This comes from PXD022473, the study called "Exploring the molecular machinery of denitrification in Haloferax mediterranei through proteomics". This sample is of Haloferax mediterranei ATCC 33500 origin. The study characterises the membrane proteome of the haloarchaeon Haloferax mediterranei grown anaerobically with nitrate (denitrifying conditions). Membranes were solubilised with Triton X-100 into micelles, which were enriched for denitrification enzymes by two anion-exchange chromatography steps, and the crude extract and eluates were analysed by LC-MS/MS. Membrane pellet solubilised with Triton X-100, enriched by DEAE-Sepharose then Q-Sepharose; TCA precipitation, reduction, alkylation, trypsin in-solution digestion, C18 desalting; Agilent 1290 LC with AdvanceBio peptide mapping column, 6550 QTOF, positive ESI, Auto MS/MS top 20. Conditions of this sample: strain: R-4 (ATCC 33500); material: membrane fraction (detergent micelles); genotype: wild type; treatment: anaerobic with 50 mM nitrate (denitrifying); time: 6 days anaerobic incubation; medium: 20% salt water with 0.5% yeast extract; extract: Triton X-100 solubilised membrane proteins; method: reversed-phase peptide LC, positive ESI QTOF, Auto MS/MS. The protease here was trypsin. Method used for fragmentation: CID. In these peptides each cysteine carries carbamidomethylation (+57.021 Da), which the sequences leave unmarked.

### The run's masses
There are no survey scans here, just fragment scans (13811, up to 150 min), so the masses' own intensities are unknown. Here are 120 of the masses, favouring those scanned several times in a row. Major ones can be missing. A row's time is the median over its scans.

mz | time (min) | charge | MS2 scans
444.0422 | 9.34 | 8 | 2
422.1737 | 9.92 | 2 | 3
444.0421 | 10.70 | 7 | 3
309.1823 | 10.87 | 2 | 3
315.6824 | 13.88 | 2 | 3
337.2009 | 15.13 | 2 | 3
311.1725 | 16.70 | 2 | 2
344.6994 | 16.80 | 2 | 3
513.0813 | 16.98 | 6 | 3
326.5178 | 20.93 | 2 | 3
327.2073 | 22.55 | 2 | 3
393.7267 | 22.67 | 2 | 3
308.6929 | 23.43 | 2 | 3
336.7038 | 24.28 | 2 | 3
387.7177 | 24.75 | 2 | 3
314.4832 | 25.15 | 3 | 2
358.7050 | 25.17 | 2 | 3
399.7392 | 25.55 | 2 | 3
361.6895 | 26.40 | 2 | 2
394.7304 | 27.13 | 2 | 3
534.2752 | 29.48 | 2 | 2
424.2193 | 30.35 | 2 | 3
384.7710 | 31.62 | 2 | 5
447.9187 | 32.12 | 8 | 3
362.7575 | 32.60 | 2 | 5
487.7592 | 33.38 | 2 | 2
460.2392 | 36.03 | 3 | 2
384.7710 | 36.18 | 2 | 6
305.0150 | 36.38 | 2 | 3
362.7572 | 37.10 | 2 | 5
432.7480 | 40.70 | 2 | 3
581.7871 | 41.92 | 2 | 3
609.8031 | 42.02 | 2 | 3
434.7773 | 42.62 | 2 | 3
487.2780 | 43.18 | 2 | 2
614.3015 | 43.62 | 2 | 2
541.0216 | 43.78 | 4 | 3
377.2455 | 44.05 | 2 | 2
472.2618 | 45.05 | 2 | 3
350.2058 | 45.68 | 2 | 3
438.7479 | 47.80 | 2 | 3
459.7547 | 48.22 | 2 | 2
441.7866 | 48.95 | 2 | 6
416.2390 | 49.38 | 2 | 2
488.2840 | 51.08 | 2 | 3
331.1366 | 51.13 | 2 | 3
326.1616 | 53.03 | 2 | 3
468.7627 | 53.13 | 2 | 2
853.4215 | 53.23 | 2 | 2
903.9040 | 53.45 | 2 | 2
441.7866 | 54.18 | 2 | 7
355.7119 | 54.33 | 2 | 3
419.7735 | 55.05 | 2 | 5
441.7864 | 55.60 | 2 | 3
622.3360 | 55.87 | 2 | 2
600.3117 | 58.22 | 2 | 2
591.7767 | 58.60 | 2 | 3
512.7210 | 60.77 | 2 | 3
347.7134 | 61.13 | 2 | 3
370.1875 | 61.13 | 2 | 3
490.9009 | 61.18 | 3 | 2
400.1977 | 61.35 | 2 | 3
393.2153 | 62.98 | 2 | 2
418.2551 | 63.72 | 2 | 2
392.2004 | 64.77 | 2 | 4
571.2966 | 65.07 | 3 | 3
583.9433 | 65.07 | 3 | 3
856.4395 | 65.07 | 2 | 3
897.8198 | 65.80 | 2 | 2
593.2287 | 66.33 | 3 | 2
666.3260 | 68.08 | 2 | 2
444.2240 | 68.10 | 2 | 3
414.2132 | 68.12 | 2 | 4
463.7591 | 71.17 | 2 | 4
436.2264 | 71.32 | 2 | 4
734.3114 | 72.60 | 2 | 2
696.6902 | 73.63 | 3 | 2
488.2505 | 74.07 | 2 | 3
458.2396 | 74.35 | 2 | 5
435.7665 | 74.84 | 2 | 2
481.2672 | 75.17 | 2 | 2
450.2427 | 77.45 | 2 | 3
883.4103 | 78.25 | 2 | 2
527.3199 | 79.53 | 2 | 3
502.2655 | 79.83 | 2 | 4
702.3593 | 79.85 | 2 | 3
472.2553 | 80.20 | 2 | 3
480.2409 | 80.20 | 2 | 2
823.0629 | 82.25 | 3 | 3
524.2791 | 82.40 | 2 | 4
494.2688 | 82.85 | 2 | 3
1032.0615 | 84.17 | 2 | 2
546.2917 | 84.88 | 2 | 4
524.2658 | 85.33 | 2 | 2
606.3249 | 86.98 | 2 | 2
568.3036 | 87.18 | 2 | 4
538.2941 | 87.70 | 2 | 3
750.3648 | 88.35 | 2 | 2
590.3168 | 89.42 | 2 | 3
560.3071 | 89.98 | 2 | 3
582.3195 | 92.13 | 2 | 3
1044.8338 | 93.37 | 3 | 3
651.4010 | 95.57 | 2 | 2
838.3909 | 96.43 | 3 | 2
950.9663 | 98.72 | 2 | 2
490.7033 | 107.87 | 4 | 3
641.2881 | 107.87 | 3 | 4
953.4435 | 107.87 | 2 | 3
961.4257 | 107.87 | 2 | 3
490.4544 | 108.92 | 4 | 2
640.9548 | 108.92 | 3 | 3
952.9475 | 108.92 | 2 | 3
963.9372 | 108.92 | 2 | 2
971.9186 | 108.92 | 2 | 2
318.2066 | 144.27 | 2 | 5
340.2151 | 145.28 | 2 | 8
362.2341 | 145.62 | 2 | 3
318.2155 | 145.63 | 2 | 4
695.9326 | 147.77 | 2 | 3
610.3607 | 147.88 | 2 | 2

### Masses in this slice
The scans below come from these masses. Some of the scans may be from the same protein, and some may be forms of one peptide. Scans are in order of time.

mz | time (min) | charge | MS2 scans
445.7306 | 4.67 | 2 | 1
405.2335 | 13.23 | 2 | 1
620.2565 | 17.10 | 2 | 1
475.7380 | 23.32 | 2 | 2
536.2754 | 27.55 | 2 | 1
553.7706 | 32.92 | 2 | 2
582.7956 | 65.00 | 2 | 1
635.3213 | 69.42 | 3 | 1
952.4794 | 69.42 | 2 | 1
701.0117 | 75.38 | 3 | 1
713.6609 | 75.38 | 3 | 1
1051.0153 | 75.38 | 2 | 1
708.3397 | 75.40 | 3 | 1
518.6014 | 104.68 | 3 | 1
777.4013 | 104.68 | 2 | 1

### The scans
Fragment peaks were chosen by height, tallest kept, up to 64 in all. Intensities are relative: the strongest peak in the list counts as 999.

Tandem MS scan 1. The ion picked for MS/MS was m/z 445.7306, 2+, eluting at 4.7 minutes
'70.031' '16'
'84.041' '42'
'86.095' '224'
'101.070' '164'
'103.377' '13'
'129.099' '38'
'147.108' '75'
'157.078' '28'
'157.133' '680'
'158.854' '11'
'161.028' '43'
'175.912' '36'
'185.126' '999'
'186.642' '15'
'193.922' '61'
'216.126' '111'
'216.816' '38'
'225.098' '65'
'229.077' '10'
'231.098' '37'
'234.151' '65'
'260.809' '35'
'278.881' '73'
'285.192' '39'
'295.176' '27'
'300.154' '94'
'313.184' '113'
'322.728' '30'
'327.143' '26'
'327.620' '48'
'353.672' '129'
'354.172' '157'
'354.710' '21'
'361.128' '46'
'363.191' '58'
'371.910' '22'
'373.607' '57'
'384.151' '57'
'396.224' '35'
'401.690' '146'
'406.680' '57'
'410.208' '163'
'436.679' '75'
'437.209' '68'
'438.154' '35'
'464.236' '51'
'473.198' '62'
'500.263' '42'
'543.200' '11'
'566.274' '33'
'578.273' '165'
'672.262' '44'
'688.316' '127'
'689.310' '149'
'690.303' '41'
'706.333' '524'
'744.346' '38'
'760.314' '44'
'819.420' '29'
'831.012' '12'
Leading candidate: ALQNTESK [99%]
Annotated peaks: 86.095 (immonium L/I); 101.070 (immonium Q); 157.133 (a2); 185.126 (b2); 231.098 (internal TE); 285.192 (a3); 295.176 (b3-18); 313.184 (b3); 353.672 (y6(2+)); 363.191 (y3); 401.690 (y7-17(2+)); 410.208 (y7(2+)); 437.209 (precursor-17(2+)); 464.236 (y4); 473.198 (internal QNTE); 578.273 (y5); 688.316 (y6-18); 689.310 (y6-17); 706.333 (y6); 744.346 (b7); 819.420 (y7)

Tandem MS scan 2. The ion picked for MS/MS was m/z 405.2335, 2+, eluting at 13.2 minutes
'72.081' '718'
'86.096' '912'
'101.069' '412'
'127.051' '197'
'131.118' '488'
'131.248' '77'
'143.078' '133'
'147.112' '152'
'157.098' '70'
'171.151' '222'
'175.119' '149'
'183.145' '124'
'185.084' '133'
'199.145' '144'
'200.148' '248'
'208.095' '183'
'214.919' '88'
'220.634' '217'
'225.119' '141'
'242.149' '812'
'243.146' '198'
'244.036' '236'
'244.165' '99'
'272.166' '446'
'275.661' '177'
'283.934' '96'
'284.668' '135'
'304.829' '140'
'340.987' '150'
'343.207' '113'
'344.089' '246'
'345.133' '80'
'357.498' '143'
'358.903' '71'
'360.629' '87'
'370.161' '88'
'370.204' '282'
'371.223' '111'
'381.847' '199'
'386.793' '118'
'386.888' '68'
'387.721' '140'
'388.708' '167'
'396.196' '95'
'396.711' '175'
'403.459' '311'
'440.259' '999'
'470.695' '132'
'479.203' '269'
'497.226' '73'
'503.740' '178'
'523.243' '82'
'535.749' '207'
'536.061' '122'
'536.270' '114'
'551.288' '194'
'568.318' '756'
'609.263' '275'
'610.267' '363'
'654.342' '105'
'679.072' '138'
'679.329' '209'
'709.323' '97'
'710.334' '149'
Leading candidate: LQQPAPR [98%]
Annotated peaks: 86.096 (immonium L/I); 101.069 (immonium Q); 175.119 (y1); 220.634 (y4(2+)); 242.149 (b2); 343.207 (y3); 370.204 (b3); 440.259 (y4); 551.288 (y5-17); 568.318 (y5)

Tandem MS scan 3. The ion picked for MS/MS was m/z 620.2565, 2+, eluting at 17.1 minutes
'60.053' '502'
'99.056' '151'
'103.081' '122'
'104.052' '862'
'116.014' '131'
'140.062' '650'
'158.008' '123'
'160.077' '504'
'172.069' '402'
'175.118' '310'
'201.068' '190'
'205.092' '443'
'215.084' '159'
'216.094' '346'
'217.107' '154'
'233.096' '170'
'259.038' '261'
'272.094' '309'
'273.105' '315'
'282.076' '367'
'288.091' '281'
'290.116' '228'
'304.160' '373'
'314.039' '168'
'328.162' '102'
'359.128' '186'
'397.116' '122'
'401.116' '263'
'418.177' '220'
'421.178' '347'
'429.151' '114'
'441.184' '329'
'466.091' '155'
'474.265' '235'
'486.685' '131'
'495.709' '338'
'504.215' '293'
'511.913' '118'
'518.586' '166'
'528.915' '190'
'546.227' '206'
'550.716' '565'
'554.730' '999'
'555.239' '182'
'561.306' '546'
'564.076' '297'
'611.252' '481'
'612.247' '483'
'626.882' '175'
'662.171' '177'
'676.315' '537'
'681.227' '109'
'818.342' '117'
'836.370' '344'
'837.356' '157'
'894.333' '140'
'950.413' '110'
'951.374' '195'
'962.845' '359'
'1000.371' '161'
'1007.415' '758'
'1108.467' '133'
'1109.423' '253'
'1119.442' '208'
Leading candidate: MTGNCDSGLER [99%]
Annotated peaks: 104.052 (immonium M); 175.118 (y1); 215.084 (b2-18); 233.096 (b2); 290.116 (b3); 304.160 (y2); 474.265 (y4); 495.709 (y9-17(2+)); 504.215 (y9(2+)); 546.227 (y10-17(2+)); 554.730 (y10(2+)); 561.306 (y5); 611.252 (precursor-18(2+)); 676.315 (y6); 818.342 (y7-18); 836.370 (y7); 950.413 (y8); 1007.415 (y9); 1108.467 (y10)

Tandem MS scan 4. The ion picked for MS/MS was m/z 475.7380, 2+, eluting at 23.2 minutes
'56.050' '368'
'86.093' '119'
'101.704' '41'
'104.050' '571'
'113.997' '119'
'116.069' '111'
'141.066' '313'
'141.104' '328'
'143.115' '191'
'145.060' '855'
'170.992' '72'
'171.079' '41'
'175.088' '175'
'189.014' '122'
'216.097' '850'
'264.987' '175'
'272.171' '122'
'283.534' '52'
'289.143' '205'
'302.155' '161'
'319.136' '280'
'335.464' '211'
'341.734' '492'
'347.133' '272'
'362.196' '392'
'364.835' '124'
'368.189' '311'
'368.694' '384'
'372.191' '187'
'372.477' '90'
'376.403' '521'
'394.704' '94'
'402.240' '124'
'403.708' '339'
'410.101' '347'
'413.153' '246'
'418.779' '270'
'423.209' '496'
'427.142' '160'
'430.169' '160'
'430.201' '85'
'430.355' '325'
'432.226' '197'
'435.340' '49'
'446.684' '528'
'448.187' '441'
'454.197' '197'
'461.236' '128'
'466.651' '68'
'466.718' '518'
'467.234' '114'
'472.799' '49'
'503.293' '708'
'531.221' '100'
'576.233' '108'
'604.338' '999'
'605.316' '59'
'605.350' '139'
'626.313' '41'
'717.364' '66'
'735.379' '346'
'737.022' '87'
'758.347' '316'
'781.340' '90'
Leading candidate: SGAMTTLNR [99%]
Annotated peaks: 145.060 (b2); 216.097 (b3); 347.133 (b4); 368.189 (y6(2+)); 394.704 (y7-18(2+)); 402.240 (y3); 403.708 (y7(2+)); 430.169 (b5-18); 432.226 (y8(2+)); 448.187 (b5); 467.234 (precursor-17(2+)); 503.293 (y4); 531.221 (b6-18); 604.338 (y5); 717.364 (y6-18); 735.379 (y6); 758.347 (b8-18)

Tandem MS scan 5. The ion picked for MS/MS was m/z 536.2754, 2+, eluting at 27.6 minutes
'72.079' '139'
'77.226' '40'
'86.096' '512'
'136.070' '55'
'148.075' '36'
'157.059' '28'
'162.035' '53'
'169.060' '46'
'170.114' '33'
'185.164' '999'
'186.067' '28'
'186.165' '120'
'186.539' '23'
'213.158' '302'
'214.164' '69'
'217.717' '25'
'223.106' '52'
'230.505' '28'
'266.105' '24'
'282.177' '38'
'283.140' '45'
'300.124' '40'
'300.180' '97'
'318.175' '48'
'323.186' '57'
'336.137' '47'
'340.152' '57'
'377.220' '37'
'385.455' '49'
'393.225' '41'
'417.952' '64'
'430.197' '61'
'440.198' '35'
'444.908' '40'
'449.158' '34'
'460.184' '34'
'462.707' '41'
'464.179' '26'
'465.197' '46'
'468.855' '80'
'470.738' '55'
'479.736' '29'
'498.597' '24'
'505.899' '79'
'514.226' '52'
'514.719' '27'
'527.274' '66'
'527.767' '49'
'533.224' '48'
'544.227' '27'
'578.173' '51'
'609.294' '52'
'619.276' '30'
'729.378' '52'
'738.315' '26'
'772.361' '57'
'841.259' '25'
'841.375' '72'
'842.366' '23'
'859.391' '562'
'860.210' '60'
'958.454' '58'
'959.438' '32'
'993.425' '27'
Leading candidate: LVSYYQGNK [75%]
Annotated peaks: 72.079 (immonium V); 86.096 (immonium L/I); 185.164 (a2); 186.165 (a2 13C); 213.158 (b2); 282.177 (b3-18); 318.175 (y3); 430.197 (y7(2+)); 479.736 (y8(2+)); 527.274 (precursor-18(2+)); 527.767 (precursor-17(2+)); 609.294 (y5); 772.361 (y6); 841.375 (y7-18); 842.366 (y7-17); 859.391 (y7); 958.454 (y8)

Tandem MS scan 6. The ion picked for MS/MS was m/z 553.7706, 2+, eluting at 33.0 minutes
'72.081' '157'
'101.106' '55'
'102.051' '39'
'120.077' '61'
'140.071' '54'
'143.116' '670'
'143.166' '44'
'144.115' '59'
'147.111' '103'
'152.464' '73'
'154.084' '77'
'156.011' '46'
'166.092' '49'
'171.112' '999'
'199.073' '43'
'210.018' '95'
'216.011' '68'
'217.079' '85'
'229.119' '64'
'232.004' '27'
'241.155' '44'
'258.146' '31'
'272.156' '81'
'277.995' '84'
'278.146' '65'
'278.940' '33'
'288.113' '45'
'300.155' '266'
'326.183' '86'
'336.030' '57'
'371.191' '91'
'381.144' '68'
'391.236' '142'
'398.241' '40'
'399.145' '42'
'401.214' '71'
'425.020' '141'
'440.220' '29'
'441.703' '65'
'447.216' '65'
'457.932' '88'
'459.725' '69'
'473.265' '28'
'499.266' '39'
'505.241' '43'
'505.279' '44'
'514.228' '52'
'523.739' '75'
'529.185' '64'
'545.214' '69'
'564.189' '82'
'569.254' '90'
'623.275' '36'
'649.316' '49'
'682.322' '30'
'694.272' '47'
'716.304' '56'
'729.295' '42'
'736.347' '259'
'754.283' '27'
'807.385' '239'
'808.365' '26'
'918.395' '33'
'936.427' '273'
Leading candidate: AVEASEEIMK [99%]
Annotated peaks: 72.081 (immonium V); 101.106 (immonium K); 143.116 (a2); 147.111 (y1); 171.112 (b2); 217.079 (internal SE); 272.156 (a3); 278.146 (y2); 300.155 (b3); 371.191 (b4); 391.236 (y3); 569.254 (b6-18); 649.316 (y5); 716.304 (b7); 736.347 (y6); 807.385 (y7); 936.427 (y8)

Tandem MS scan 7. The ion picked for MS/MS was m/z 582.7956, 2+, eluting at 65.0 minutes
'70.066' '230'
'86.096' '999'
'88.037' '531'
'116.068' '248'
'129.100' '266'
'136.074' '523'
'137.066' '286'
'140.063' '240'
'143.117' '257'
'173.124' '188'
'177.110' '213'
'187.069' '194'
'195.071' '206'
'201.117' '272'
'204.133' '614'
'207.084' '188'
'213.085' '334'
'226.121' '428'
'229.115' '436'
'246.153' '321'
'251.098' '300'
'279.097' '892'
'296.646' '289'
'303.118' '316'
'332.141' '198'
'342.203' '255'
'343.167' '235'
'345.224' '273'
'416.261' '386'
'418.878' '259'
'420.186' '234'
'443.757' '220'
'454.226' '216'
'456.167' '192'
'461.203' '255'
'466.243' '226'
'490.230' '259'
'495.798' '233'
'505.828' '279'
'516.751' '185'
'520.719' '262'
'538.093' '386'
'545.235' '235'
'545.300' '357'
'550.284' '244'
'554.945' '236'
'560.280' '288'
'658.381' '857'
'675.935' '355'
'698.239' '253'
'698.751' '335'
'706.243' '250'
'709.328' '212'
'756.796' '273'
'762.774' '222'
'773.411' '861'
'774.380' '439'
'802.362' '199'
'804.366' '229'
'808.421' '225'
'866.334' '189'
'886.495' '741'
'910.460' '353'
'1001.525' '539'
Leading candidate: YDLDLEAVAR [99%]
Annotated peaks: 86.096 (immonium L/I); 136.074 (immonium Y); 246.153 (y2); 251.098 (a2); 279.097 (b2); 342.203 (internal LDL); 345.224 (y3); 416.261 (y4); 443.757 (y8(2+)); 545.300 (y5); 658.381 (y6); 773.411 (y7); 802.362 (b7-18); 886.495 (y8); 1001.525 (y9)

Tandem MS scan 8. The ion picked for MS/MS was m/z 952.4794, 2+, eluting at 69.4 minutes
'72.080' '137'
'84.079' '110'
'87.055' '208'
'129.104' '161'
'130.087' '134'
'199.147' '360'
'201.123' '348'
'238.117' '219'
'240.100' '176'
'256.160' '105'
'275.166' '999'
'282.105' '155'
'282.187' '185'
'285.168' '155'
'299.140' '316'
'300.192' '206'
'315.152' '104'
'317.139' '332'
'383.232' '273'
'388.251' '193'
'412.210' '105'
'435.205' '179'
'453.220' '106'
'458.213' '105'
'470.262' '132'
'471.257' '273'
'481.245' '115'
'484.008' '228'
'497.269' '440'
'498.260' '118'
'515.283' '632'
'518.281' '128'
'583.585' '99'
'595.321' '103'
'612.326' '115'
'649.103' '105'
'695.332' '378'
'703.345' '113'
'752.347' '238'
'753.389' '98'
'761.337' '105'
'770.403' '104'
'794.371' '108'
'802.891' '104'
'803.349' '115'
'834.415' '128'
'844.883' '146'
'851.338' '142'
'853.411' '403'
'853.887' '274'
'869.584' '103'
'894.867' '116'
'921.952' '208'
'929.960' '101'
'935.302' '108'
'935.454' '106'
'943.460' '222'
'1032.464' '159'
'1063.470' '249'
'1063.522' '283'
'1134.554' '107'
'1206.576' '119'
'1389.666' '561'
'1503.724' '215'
Leading candidate: VVTTNPSAAQTMWEIGAK [99%]
Annotated peaks: 72.080 (immonium V); 87.055 (immonium N); 130.087 (y1-17); 199.147 (b2); 201.123 (y2-17); 282.187 (b3-18); 300.192 (b3); 383.232 (b4-18); 388.251 (y4); 497.269 (b5-18); 498.260 (b5-17); 515.283 (b5); 612.326 (b6); 695.332 (y13(2+)); 753.389 (b8-17); 770.403 (b8); 794.371 (y15-17(2+)); 802.891 (y15(2+)); 834.415 (y7); 853.411 (y16(2+)); 935.454 (y8); 943.460 (precursor-18(2+)); 1063.522 (y9); 1134.554 (y10); 1389.666 (y13); 1503.724 (y14)

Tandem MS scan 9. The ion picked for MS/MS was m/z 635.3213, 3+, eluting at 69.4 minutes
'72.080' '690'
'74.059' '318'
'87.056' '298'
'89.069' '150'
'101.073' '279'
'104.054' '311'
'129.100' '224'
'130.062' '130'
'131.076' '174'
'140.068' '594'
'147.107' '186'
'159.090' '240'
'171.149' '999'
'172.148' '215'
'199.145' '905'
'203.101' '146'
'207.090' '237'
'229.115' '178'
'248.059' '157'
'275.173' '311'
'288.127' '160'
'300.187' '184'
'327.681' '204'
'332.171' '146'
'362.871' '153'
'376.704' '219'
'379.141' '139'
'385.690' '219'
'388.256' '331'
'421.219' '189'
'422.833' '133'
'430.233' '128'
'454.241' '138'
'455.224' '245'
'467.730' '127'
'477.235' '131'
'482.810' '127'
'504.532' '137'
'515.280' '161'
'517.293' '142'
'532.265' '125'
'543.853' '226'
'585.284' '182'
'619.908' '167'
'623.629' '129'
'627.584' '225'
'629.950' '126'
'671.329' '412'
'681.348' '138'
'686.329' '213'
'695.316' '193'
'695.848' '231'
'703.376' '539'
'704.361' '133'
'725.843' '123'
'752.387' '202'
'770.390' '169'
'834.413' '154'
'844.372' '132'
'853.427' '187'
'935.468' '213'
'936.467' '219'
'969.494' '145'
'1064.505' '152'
Same neutral mass as scan 8, in a different charge state and at about the same time. Recurring here: scan 8's b2, b3, b5, b8, y4, y7, y8 and y16(2+).
Leading candidate: VVTTNPSAAQTMWEIGAK [99%]
Annotated peaks: 72.080 (immonium V); 74.059 (y1(2+)); 87.056 (immonium N); 104.054 (immonium M); 159.090 (immonium W); 171.149 (a2); 199.145 (b2); 203.101 (internal TT); 275.173 (y3); 300.187 (b3); 388.256 (y4); 455.224 (internal PSAAQ); 515.280 (b5); 517.293 (y5); 532.265 (y9(2+)); 681.348 (b7-18); 686.329 (y13-18(2+)); 703.376 (y6); 752.387 (b8-18); 770.390 (b8); 834.413 (y7); 853.427 (y16(2+)); 935.468 (y8); 936.467 (y8 13C); 969.494 (b10)

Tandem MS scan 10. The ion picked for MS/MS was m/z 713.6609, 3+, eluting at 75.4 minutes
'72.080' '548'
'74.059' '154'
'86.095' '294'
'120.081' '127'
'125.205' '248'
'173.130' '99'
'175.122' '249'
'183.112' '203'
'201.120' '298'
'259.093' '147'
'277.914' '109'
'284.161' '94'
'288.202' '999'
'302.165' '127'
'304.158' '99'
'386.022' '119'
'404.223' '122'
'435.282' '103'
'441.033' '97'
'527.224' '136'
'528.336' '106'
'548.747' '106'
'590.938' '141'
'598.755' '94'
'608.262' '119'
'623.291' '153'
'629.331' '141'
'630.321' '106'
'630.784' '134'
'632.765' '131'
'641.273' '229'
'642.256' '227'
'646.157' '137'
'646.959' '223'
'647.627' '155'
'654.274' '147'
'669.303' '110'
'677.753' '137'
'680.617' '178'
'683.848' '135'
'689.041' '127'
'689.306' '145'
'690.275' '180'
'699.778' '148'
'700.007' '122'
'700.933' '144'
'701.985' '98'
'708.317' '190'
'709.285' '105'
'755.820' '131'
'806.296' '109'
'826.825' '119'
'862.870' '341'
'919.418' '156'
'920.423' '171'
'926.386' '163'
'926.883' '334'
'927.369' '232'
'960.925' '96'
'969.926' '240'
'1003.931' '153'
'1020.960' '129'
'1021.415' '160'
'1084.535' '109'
Leading candidate: VTTILEENDAASDLPEDLR, carrying a calcium ion in place of two protons (+37.947 Da) at an undetermined site [40%]
Annotated peaks: 72.080 (immonium V); 74.059 (immonium T); 86.095 (immonium L/I); 173.130 (a2); 175.122 (y1); 183.112 (b2-18); 201.120 (b2); 284.161 (b3-18); 288.202 (y2); 302.165 (b3); 528.336 (b5); 629.331 (y5); 646.959 (y17(3+)); 862.870 (y15(2+)); 919.418 (y16(2+)); 960.925 (y17-18(2+)); 969.926 (y17(2+))

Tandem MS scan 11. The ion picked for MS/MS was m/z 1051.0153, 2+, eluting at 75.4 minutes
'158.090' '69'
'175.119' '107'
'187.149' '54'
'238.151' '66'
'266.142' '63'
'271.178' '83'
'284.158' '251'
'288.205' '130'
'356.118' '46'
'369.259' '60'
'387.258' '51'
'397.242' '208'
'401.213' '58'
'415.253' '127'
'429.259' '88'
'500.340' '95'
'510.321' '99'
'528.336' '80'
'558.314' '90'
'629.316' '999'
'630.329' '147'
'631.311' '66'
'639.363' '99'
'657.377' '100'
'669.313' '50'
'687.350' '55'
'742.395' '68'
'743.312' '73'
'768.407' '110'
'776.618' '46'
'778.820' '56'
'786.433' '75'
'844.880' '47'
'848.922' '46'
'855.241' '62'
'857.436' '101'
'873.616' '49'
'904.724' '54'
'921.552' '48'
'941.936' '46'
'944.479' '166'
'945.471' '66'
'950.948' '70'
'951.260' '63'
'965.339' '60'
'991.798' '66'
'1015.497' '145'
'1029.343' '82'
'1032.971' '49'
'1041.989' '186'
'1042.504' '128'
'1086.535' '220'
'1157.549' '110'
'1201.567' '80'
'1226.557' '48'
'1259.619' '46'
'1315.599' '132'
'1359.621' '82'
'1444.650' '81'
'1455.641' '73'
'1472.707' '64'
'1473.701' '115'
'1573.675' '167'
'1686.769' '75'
Leading candidate: VTTILEENDAASDLPEDLR [99%]
Annotated peaks: 158.090 (y1-17); 175.119 (y1); 271.178 (y2-17); 284.158 (b3-18); 288.205 (y2); 387.258 (a4); 397.242 (b4-18); 415.253 (b4); 500.340 (a5); 510.321 (b5-18); 528.336 (b5); 629.316 (y5); 639.363 (b6-18); 657.377 (b6); 742.395 (y6); 768.407 (b7-18); 786.433 (b7); 857.436 (y7); 944.479 (y8); 950.948 (y17(2+)); 1015.497 (b9); 1042.504 (precursor-17(2+)); 1086.535 (b10); 1157.549 (b11); 1201.567 (y11); 1315.599 (y12); 1359.621 (b13); 1444.650 (y13); 1472.707 (b14); 1573.675 (y14); 1686.769 (y15)

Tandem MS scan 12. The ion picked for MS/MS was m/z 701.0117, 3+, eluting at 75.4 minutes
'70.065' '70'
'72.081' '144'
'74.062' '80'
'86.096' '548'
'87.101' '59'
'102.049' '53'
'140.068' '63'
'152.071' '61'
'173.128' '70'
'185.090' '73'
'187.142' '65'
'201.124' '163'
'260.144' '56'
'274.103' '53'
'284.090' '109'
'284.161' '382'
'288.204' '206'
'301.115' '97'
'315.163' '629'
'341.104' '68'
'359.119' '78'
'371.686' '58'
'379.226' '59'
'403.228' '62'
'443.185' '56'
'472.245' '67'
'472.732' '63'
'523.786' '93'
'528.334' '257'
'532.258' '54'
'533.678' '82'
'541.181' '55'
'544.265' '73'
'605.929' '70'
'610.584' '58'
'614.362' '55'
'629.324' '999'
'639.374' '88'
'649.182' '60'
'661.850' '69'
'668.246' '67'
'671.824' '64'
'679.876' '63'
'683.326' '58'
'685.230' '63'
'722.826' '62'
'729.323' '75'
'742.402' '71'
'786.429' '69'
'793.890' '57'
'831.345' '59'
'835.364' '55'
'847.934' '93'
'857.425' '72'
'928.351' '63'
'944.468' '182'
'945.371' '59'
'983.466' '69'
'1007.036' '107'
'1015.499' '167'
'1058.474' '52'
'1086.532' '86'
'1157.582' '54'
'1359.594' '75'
Same neutral mass as scan 11, in a different charge state and at about the same time. Shared peaks include that scan's b7, b9, b10, y2, y5, y6, y7 and y8.
Leading candidate: VTTILEENDAASDLPEDLR [99%]
Annotated peaks: 70.065 (immonium P); 72.081 (immonium V); 86.096 (immonium L/I); 87.101 (immonium L/I 13C); 173.128 (a2); 201.124 (b2); 274.103 (internal ASD); 284.161 (b3-18); 288.204 (y2); 301.115 (internal NDA); 315.163 (y5(2+)); 359.119 (internal END); 403.228 (y3); 472.732 (y8(2+)); 528.334 (b5); 629.324 (y5); 639.374 (b6-18); 722.826 (y13(2+)); 742.402 (y6); 786.429 (b7); 857.425 (y7); 944.468 (y8); 1015.499 (b9); 1086.532 (b10); 1157.582 (b11)

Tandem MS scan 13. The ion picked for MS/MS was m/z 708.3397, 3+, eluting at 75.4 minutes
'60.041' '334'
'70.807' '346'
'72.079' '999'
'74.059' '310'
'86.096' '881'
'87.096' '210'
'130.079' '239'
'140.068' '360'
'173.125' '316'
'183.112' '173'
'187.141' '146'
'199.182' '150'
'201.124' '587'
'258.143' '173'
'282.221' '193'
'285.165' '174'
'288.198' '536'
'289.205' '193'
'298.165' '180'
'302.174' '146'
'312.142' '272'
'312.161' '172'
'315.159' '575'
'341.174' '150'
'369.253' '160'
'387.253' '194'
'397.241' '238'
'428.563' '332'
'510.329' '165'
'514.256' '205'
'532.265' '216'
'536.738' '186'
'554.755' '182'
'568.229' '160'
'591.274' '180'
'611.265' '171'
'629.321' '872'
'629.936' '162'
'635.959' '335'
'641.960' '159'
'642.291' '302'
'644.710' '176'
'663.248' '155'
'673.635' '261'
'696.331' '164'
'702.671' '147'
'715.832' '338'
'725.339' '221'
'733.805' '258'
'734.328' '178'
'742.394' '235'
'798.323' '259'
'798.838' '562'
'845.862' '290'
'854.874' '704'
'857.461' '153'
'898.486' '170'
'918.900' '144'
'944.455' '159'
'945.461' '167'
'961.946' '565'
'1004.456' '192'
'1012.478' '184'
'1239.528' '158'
Leading candidate: VTTILEENDAASDLPEDLR plus a sodium ion in place of a proton (+21.982 Da), site not determined [40%]
Annotated peaks: 72.079 (immonium V); 74.059 (immonium T); 86.096 (immonium L/I); 173.125 (a2); 183.112 (b2-18); 201.124 (b2); 288.198 (y2); 302.174 (b3); 315.159 (y5(2+)); 397.241 (b4-18); 510.329 (b5-18); 514.256 (y4-18); 532.265 (y4); 554.755 (y10(2+)); 629.321 (y5); 702.671 (precursor-17(3+)); 733.805 (y13(2+)); 742.394 (y6); 798.323 (y14(2+)); 845.862 (y15-18(2+)); 854.874 (y15(2+)); 961.946 (y17(2+)); 1012.478 (y18(2+))

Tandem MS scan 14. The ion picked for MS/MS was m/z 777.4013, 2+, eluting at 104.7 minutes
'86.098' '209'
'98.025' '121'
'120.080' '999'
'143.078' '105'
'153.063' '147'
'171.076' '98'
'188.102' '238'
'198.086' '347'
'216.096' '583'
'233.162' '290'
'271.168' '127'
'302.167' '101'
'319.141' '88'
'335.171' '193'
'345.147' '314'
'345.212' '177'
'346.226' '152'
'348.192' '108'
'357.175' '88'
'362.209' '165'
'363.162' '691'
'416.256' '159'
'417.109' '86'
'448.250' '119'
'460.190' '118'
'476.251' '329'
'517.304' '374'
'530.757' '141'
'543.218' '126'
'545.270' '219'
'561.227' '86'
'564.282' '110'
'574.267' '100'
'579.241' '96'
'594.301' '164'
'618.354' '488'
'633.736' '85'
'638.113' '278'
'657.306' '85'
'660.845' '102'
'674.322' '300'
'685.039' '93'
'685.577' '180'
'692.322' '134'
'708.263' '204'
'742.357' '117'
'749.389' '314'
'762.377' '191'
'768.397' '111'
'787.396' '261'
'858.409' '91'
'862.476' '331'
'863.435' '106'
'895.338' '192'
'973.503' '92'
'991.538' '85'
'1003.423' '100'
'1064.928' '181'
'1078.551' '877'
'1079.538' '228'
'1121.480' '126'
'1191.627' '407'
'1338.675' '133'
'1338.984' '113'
Leading candidate: NTFISEIMTTAGLR [99%]
Annotated peaks: 86.098 (immonium L/I); 120.080 (immonium F); 188.102 (a2); 198.086 (b2-18); 216.096 (b2); 335.171 (a3); 345.147 (b3-18); 363.162 (b3); 416.256 (y4); 448.250 (a4); 476.251 (b4); 517.304 (y5); 545.270 (b5-18); 618.354 (y6); 660.845 (y12-18(2+)); 674.322 (b6-18); 692.322 (b6); 749.389 (y7); 768.397 (precursor-18(2+)); 787.396 (b7-18); 862.476 (y8); 973.503 (y9-18); 1078.551 (y10); 1191.627 (y11); 1338.675 (y12)

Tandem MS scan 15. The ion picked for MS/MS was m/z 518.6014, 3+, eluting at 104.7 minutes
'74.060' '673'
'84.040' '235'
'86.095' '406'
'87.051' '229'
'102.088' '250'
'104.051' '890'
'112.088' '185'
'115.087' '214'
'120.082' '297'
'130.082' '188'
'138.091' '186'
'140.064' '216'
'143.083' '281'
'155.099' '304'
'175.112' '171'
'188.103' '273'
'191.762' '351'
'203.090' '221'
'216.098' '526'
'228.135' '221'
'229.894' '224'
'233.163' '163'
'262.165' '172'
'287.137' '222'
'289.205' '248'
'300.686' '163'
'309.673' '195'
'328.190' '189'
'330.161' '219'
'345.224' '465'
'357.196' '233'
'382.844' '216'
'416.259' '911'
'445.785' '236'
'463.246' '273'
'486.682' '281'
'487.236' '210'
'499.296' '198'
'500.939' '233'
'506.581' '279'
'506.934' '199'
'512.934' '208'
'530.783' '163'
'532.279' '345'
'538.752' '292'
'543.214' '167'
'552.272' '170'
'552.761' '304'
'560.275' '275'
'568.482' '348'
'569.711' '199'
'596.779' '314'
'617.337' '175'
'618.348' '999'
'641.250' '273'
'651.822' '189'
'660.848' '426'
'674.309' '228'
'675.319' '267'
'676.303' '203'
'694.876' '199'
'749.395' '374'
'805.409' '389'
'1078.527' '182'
The same neutral mass as scan 14, at another charge and at about the same time. Recurring here: that scan's b2, y4, y6 and y7.
Leading candidate: NTFISEIMTTAGLR [90%]
Annotated peaks: 74.060 (immonium T); 86.095 (immonium L/I); 104.051 (immonium M); 112.088 (immonium R-17); 120.082 (immonium F); 188.103 (a2); 216.098 (b2); 345.224 (y3); 416.259 (y4); 499.296 (y5-18); 512.934 (precursor-17(3+)); 530.783 (y10-18(2+)); 618.348 (y6); 660.848 (y12-18(2+)); 674.309 (b6-18); 749.395 (y7); 805.409 (b7)

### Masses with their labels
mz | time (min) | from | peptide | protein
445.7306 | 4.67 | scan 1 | ALQNTESK | rps15P
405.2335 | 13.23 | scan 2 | LQQPAPR | fhuB
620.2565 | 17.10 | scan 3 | MTGNCDSGLER | fhuB
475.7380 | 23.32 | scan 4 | SGAMTTLNR | gtl
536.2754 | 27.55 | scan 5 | LVSYYQGNK (uncertain) | rps15P, if the peptide is right
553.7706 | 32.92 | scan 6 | AVEASEEIMK | fhuB
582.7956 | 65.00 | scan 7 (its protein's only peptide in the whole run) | YDLDLEAVAR | gnd (rests on one peptide)
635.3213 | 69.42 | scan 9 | VVTTNPSAAQTMWEIGAK | fhuB
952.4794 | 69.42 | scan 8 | VVTTNPSAAQTMWEIGAK | fhuB
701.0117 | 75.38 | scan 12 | VTTILEENDAASDLPEDLR | rps15P
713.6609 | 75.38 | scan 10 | VTTILEENDAASDLPEDLR plus a calcium ion in place of two protons (+37.947 Da), site not determined (only a guess) | rps15P, if the peptide is right
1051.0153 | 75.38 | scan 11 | VTTILEENDAASDLPEDLR | rps15P
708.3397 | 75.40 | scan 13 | VTTILEENDAASDLPEDLR + a sodium ion in place of a proton (+21.982 Da) (site open) (only a guess) | rps15P, if the peptide is right
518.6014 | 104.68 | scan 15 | NTFISEIMTTAGLR | fhuB
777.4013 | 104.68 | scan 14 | NTFISEIMTTAGLR | fhuB

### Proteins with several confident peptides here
- Scans 1, 11 and 12: 2 peptides of Small ribosomal subunit protein uS15 (rps15P, I3R3R6). These scans cover residues 75-93 and 118-125 of its 155 residues. Scans 5, 10 and 13 may belong here too.
- Scans 2, 3, 6, 8, 9, 14 and 15: 5 peptides of ABC-type cobalamin/Iron(III)-siderophore transport system, substrate-binding protein (fhuB, I3R3M4). These scans cover residues 55-72, 159-169, 204-217 and 277-293 of its 372 residues.